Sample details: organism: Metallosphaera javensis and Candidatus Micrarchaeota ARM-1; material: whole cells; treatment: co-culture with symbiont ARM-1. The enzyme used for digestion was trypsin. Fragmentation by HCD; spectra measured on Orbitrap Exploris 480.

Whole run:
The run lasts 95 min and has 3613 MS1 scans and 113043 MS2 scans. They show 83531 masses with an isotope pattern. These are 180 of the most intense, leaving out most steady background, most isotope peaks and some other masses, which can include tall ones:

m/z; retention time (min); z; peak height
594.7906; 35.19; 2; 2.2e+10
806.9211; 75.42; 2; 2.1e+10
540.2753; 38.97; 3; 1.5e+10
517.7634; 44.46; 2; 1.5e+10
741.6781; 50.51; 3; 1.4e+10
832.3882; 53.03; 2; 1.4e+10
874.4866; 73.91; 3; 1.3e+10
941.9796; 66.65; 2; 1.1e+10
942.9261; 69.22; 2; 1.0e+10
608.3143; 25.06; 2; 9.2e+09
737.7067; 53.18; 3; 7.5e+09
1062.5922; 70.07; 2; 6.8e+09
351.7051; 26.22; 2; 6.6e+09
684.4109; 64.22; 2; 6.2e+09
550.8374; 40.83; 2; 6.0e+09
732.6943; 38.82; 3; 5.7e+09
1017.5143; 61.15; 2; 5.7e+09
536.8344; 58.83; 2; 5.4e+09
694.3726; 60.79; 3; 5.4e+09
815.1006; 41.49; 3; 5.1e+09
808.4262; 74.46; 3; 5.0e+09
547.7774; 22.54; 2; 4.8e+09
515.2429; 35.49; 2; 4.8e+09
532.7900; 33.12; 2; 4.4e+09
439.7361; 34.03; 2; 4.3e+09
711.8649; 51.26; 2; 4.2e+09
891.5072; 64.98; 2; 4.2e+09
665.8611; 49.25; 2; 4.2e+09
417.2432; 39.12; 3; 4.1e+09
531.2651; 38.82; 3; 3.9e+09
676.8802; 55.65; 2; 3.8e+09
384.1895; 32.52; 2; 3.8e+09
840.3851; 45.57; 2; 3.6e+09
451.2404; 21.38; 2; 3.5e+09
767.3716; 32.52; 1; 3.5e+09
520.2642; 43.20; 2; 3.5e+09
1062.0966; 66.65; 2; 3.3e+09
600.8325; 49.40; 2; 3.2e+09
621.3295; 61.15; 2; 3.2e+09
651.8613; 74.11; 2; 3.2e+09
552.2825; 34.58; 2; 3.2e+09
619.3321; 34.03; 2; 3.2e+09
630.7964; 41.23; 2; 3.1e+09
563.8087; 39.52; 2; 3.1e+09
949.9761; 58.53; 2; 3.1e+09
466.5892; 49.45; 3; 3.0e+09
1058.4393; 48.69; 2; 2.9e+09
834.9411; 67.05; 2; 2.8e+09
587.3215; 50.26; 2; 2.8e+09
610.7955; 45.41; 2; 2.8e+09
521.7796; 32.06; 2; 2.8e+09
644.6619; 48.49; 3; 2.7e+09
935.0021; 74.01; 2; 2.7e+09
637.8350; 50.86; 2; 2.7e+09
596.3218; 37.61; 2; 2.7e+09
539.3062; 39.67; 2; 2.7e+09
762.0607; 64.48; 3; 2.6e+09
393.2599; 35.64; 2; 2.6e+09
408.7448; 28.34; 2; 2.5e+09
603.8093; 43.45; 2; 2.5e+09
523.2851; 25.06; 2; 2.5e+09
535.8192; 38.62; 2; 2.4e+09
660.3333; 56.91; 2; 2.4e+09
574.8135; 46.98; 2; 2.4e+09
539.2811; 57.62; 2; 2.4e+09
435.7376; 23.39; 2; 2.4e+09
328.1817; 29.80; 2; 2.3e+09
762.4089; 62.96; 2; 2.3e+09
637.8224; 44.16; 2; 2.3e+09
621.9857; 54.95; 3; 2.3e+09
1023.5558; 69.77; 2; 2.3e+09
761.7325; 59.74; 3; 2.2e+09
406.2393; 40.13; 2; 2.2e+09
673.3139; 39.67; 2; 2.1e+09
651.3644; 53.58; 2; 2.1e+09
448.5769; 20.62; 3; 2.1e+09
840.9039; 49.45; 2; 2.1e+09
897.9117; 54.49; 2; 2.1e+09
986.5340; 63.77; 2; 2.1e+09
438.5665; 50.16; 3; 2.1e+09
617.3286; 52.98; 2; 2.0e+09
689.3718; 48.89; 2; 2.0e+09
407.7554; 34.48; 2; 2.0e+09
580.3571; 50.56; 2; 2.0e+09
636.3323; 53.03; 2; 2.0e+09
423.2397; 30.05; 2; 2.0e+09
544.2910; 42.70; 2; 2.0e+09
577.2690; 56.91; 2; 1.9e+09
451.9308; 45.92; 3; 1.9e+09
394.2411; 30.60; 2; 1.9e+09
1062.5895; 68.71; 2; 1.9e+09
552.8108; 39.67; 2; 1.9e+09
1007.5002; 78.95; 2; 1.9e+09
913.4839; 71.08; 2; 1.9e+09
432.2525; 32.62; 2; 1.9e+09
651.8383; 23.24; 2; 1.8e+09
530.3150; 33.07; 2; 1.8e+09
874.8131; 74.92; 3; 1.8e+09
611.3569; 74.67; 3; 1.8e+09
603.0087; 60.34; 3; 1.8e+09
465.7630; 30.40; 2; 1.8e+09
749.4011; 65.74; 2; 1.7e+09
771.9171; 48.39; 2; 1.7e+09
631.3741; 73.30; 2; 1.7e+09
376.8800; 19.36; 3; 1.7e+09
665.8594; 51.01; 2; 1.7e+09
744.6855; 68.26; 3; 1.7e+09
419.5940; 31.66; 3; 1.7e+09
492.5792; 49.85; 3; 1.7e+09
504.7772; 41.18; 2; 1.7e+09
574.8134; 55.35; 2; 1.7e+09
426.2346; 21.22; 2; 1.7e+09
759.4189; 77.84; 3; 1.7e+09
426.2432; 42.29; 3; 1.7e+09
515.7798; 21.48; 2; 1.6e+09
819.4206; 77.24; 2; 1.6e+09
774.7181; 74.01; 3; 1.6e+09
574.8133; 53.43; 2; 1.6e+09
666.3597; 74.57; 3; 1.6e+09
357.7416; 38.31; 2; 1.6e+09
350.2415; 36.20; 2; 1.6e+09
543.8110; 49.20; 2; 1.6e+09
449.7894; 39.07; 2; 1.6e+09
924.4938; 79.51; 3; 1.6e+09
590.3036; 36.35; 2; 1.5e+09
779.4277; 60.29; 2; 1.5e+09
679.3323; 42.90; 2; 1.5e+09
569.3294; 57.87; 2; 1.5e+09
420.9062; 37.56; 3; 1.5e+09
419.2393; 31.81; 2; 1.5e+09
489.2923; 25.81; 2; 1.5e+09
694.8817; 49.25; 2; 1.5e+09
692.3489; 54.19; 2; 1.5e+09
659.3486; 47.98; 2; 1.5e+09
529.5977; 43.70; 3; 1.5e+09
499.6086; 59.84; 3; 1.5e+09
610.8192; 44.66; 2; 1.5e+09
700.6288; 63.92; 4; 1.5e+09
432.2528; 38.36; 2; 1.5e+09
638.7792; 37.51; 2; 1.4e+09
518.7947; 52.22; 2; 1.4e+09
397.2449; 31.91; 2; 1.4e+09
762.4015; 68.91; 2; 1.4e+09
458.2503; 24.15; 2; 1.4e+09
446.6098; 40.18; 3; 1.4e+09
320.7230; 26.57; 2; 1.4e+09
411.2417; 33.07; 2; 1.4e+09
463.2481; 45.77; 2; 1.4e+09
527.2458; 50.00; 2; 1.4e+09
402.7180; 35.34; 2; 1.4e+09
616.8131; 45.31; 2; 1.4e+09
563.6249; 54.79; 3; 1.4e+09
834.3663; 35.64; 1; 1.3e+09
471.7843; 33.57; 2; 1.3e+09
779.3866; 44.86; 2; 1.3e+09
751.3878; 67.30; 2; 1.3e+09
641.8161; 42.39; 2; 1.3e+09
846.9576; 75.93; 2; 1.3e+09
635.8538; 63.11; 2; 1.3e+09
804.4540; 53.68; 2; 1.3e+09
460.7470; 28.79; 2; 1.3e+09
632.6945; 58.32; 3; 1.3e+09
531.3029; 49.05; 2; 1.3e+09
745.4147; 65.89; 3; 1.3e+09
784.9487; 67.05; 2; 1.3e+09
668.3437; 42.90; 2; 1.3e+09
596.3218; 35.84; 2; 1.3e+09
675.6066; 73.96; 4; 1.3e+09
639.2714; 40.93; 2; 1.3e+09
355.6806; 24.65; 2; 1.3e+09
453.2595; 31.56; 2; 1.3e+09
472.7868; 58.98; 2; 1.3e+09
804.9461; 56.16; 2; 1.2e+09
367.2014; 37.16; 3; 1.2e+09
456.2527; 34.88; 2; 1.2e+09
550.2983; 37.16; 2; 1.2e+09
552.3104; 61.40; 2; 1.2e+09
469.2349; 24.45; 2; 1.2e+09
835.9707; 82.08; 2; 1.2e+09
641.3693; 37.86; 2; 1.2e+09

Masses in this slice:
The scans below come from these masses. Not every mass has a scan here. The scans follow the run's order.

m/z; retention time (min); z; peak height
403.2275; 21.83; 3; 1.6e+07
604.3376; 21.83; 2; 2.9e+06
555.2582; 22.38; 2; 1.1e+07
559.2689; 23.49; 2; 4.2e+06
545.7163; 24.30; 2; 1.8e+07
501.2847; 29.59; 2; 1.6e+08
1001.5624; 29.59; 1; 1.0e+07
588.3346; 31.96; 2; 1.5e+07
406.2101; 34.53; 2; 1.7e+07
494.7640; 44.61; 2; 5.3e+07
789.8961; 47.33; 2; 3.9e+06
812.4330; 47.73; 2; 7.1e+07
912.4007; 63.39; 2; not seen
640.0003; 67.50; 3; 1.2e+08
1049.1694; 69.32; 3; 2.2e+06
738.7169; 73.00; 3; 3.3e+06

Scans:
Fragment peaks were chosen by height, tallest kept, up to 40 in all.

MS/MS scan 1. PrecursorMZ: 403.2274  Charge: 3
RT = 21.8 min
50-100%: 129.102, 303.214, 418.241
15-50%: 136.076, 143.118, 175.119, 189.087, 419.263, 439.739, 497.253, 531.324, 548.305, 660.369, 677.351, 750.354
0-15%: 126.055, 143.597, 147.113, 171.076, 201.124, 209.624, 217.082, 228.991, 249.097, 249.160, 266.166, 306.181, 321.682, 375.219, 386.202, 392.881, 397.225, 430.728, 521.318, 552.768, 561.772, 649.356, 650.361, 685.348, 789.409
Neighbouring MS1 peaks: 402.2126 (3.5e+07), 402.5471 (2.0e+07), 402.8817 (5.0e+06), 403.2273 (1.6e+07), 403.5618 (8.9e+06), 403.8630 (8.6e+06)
Top hit: K[Methyl]YLEEIDKR (confidence 0.85)
Peak identities:
175.119 → y1
303.214 → y2
418.241 → y3
209.624 → y3²⁺
531.324 → y4
266.166 → y4²⁺
660.369 → y5
789.409 → y6
306.181 → b2
419.263 → b3
548.305 → b4
677.351 → b5
143.597 → y2-NH3²⁺
321.682 → y5-H2O²⁺
386.202 → y6-H2O²⁺
649.356 → a5
397.225 → precursor-H2O³⁺
136.076 → imm. Y

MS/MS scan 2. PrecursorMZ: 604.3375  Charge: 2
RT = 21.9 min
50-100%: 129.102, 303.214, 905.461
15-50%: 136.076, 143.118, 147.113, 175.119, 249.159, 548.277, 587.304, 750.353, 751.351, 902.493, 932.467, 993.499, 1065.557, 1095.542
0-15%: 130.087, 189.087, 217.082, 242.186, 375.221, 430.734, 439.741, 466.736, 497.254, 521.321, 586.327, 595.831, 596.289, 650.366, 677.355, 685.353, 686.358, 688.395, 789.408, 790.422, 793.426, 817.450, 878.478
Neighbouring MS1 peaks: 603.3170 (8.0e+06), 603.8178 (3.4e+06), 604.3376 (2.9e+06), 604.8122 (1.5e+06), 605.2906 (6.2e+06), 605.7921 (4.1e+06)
The same neutral mass as scan 1, in a different charge state and at about the same time. Shared peaks include that scan's b5, y1, y2 and y6.
Top hit: K[Methyl]YLEEIDKR (confidence 0.90)
Peak identities:
175.119 → y1
303.214 → y2
789.408 → y6
902.493 → y7
1065.557 → y8
677.355 → b5
905.461 → b7
136.076 → imm. Y

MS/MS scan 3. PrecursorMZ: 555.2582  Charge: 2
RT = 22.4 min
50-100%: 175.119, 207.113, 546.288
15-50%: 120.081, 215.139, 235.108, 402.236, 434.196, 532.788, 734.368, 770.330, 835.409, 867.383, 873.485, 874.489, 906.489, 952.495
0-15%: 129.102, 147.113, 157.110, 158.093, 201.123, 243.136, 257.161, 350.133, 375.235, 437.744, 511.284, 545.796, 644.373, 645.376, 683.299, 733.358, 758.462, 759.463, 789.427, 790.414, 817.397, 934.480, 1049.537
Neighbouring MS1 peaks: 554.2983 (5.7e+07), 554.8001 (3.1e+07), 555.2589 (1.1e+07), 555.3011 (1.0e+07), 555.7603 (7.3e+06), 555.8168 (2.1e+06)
Top hit: LEPSSEYER (confidence 0.80)
Peak identities:
175.119 → y1
683.299 → y5
770.330 → y6
867.383 → y7
434.196 → y7²⁺
243.136 → b2
157.110 → y1-H2O
158.093 → y1-NH3
215.139 → a2

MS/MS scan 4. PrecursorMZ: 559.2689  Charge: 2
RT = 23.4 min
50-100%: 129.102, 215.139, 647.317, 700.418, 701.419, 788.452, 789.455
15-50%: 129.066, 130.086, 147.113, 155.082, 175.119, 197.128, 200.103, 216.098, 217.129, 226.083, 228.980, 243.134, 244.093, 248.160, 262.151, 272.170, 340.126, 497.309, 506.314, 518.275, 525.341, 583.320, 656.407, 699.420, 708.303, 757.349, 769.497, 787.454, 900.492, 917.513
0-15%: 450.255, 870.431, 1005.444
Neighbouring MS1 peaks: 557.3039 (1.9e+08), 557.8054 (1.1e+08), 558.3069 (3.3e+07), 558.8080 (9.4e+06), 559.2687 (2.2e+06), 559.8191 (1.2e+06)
Top hit: ENNIEVM[Oxidation]PR (confidence 0.99)
Peak identities:
175.119 → y1
272.170 → y2
518.275 → y4
647.317 → y5
244.093 → b2
583.320 → y5-CH4SO
226.083 → b2-H2O
340.126 → b3-H2O
216.098 → a2

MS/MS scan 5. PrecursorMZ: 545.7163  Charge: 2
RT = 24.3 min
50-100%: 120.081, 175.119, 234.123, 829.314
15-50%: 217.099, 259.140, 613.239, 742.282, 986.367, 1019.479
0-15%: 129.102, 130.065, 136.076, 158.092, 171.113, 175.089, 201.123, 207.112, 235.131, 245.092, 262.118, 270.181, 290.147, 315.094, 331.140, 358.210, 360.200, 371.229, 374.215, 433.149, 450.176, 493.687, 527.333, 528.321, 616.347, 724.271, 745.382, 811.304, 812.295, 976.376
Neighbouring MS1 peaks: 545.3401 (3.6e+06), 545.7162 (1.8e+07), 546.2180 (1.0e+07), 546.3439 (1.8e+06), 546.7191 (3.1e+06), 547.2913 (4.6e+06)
Top hit: NFSEYC[Carbamidomethyl]DR (confidence 0.99)
Peak identities:
175.119 → y1
290.147 → y2
450.176 → y3
613.239 → y4
742.282 → y5
829.314 → y6
976.376 → y7
262.118 → b2
158.092 → y1-NH3
433.149 → y3-NH3
724.271 → y5-H2O
811.304 → y6-H2O
812.295 → y6-NH3
245.092 → b2-NH3
331.140 → b3-H2O
234.123 → a2
120.081 → imm. F
136.076 → imm. Y

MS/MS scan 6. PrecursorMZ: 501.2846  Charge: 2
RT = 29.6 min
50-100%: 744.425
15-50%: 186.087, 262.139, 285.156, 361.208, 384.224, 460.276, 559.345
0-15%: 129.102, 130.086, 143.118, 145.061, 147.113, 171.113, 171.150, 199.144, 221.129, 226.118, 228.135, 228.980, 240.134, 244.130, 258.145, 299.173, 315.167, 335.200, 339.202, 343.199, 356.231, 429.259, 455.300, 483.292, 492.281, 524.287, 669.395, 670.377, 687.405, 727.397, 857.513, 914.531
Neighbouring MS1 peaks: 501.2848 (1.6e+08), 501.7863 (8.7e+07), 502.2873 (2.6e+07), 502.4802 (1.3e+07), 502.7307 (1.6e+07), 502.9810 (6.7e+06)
Top hit: SGIGQVVVDK (confidence 0.99)
Peak identities:
147.113 → y1
262.139 → y2
361.208 → y3
460.276 → y4
559.345 → y5
687.405 → y6
744.425 → y7
857.513 → y8
429.259 → y8²⁺
914.531 → y9
145.061 → b2
258.145 → b3
315.167 → b4
129.102 → y1-H2O
130.086 → y1-NH3
244.130 → y2-H2O
343.199 → y3-H2O
669.395 → y6-H2O
670.377 → y6-NH3
335.200 → y6-H2O²⁺
727.397 → y7-NH3
240.134 → b3-H2O
524.287 → b6-H2O
492.281 → precursor-H2O²⁺
143.118 → internal GI-CO
171.113 → internal GI
171.150 → internal VV-CO
186.087 → internal GQ
199.144 → internal VV
228.135 → internal QV
285.156 → internal GQV
299.173 → internal IGQ
384.224 → internal GQVV

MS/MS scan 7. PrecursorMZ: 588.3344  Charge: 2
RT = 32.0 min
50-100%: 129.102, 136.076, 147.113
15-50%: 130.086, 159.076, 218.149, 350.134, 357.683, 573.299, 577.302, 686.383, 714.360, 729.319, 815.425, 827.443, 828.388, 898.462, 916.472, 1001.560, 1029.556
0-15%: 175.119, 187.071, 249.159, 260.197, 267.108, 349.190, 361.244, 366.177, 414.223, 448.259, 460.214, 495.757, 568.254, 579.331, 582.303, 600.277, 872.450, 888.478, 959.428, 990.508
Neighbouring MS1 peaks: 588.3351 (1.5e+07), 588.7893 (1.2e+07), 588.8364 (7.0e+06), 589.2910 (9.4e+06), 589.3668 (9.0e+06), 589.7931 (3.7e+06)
Top hit: SRTDLIETLK (confidence 0.99)
Peak identities:
147.113 → y1
260.197 → y2
361.244 → y3
460.214 → b4
573.299 → b5
686.383 → b6
815.425 → b7
916.472 → b8
1029.556 → b9
129.102 → y1-H2O
130.086 → y1-NH3
898.462 → b8-H2O
888.478 → a8
1001.560 → a9
579.331 → precursor-H2O²⁺

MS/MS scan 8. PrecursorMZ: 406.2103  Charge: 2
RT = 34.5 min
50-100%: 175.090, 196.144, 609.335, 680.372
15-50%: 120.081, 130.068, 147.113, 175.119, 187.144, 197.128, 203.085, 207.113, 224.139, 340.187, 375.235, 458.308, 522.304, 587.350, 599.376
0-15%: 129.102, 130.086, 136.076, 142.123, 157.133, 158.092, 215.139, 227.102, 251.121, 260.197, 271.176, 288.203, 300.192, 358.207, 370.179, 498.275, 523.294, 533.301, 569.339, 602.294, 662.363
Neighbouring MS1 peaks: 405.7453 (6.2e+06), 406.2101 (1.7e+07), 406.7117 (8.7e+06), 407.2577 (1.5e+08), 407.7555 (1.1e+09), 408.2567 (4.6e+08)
Top hit: MASFSLR (confidence 0.98)
Peak identities:
175.119 → y1
288.203 → y2
375.235 → y3
522.304 → y4
609.335 → y5
680.372 → y6
203.085 → b2
158.092 → y1-NH3
271.176 → y2-NH3
358.207 → y3-NH3
662.363 → y6-H2O
175.090 → a2
120.081 → imm. F

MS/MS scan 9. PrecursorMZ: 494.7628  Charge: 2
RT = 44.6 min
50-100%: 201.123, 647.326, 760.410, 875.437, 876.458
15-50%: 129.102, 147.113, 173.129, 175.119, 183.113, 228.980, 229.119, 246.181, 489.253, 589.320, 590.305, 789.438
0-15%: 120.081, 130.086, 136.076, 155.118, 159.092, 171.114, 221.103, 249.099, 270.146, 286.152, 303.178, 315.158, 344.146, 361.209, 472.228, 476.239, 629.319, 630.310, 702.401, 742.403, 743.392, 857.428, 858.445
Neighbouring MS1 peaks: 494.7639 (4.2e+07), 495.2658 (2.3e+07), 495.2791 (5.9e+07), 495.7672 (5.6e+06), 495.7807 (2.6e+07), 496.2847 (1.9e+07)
Top hit: LDLGTWQR (confidence 0.99)
Peak identities:
175.119 → y1
303.178 → y2
489.253 → y3
590.305 → y4
647.326 → y5
760.410 → y6
875.437 → y7
229.119 → b2
286.152 → y2-NH3
472.228 → y3-NH3
629.319 → y5-H2O
315.158 → y5-H2O²⁺
742.403 → y6-H2O
857.428 → y7-H2O
201.123 → a2
171.114 → internal LG
159.092 → imm. W

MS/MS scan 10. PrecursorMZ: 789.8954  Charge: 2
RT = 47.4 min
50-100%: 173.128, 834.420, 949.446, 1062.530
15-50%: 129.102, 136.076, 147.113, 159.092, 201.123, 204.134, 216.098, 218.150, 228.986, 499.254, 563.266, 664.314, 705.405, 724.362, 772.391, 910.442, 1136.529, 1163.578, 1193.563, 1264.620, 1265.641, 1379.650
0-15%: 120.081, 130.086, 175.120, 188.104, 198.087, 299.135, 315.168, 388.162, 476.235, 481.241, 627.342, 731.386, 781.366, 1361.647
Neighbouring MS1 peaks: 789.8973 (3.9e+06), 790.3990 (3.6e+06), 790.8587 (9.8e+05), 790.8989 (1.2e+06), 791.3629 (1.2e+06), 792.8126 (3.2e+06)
Top hit: SLNTTLN[Deamidated]GLTSEEAK (confidence 0.99)
Peak identities:
147.113 → y1
218.150 → y2
476.235 → y4
563.266 → y5
664.314 → y6
834.420 → y8
949.446 → y9
1062.530 → y10
1163.578 → y11
1264.620 → y12
201.123 → b2
315.168 → b3
1361.647 → b13
129.102 → y1-H2O
130.086 → y1-NH3
499.254 → b5-H2O
173.128 → a2
188.104 → internal NT-CO
198.087 → internal NT-H2O
216.098 → internal NT

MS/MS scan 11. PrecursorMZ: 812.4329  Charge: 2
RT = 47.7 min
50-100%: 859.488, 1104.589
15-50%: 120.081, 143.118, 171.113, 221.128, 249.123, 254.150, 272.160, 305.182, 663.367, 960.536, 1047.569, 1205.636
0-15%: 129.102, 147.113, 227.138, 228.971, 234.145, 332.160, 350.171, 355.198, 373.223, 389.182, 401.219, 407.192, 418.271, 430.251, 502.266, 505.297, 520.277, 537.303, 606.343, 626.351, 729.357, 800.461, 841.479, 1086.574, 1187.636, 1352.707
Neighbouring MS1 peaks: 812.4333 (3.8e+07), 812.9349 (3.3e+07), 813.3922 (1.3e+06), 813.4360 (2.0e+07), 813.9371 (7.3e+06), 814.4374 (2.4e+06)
Top hit: GITFTGSTPVGTSIASK (confidence 0.99)
Peak identities:
147.113 → y1
234.145 → y2
305.182 → y3
418.271 → y4
505.297 → y5
606.343 → y6
663.367 → y7
859.488 → y9
430.251 → y9²⁺
960.536 → y10
1047.569 → y11
1104.589 → y12
1205.636 → y13
1352.707 → y14
171.113 → b2
272.160 → b3
520.277 → b5
129.102 → y1-H2O
841.479 → y9-H2O
1086.574 → y12-H2O
1187.636 → y13-H2O
254.150 → b3-H2O
401.219 → b4-H2O
502.266 → b5-H2O
143.118 → a2
221.128 → internal TF-CO
249.123 → internal TF
332.160 → internal TFT-H2O
350.171 → internal TFT
355.198 → internal TPVG
407.192 → internal TFTG
120.081 → imm. F

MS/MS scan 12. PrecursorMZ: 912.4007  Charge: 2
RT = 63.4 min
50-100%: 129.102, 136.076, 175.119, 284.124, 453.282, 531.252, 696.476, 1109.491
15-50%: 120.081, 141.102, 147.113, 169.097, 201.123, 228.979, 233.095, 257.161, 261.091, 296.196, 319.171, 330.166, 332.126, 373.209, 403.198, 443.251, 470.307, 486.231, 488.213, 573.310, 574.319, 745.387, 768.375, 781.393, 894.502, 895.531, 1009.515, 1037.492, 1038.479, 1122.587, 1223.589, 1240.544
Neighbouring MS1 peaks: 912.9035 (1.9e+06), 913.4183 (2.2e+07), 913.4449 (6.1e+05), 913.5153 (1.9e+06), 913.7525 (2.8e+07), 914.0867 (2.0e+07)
Top hit: GYISYMPEDAFPYDR (confidence 0.90)
Peak identities:
175.119 → y1
768.375 → y6
1109.491 → y9
1240.544 → y10
403.198 → b4-H2O
120.081 → imm. F
136.076 → imm. Y

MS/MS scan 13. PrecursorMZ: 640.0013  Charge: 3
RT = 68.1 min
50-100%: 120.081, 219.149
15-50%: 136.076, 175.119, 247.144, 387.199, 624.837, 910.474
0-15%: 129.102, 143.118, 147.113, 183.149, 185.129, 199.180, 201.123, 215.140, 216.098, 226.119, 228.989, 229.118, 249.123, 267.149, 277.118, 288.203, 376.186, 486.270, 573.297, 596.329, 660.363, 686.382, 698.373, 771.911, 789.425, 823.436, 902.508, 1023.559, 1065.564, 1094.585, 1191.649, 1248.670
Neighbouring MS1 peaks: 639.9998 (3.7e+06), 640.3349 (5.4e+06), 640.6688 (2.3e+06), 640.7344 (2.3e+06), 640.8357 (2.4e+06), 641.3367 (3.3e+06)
Top hit: FVEFFGPALSHLSVPDR (confidence 0.99)
Peak identities:
175.119 → y1
387.199 → y3
486.270 → y4
573.297 → y5
686.382 → y6
823.436 → y7
910.474 → y8
1023.559 → y9
1094.585 → y10
1191.649 → y11
596.329 → y11²⁺
1248.670 → y12
624.837 → y12²⁺
698.373 → y13²⁺
771.911 → y14²⁺
247.144 → b2
376.186 → b3
219.149 → a2
185.129 → internal AL
201.123 → internal LS
226.119 → internal GPA
229.118 → internal VE
249.123 → internal EF-CO
277.118 → internal EF
120.081 → imm. F

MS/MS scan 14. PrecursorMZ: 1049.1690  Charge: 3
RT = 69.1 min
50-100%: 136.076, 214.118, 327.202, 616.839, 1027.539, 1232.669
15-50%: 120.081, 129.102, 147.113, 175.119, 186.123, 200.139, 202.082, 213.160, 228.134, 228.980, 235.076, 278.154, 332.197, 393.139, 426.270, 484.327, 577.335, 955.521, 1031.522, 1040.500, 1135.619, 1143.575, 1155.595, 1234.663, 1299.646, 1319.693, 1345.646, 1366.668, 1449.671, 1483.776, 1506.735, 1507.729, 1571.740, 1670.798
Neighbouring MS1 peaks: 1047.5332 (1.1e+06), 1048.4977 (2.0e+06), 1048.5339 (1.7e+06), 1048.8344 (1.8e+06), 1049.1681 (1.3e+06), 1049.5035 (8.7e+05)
Top hit: NLKEMNM[Oxidation]DNISVSMNSSPPSFNISLVMK with an M+2 precursor (confidence 0.30); NLKEMNMDNISVSM[Oxidation]NSSPPSFNISLVMK with an M+2 precursor (confidence 0.30); NLKEM[Oxidation]NMDNISVSMNSSPPSFNISLVMK with an M+2 precursor (confidence 0.25)
The fragments leave the site open.
Peak identities, taking the likeliest candidate:
147.113 → y1
278.154 → y2
577.335 → y5
1135.619 → y10
1232.669 → y11
616.839 → y11²⁺
1319.693 → y12
228.134 → b2
129.102 → y1-H2O
1449.671 → y26-H2O²⁺
200.139 → a2
120.081 → imm. F

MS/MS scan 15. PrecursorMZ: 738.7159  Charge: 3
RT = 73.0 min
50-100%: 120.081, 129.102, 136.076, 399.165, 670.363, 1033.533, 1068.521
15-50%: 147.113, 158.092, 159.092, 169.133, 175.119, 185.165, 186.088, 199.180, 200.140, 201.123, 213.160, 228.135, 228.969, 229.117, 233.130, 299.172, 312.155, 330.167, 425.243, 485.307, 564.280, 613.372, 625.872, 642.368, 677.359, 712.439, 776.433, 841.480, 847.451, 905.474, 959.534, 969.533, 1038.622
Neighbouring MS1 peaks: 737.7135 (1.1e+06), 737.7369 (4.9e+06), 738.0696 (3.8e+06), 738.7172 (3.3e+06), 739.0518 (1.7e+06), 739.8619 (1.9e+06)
Top hit: not identified

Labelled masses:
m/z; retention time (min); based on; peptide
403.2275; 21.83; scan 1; K[Methyl]YLEEIDKR
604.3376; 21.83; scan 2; K[Methyl]YLEEIDKR
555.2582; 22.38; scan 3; LEPSSEYER (uncertain)
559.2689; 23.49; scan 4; ENNIEVM[Oxidation]PR
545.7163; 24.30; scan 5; NFSEYC[Carbamidomethyl]DR
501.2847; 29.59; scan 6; SGIGQVVVDK
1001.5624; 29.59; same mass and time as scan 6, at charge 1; SGIGQVVVDK
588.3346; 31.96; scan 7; SRTDLIETLK
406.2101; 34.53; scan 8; MASFSLR
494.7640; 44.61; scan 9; LDLGTWQR
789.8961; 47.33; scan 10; SLNTTLN[Deamidated]GLTSEEAK
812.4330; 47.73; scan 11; GITFTGSTPVGTSIASK
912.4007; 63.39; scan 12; GYISYMPEDAFPYDR
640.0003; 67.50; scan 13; FVEFFGPALSHLSVPDR
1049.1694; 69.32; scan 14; NLKEMNM[Oxidation]DNISVSMNSSPPSFNISLVMK with an M+2 precursor (site uncertain)
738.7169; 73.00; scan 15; not assigned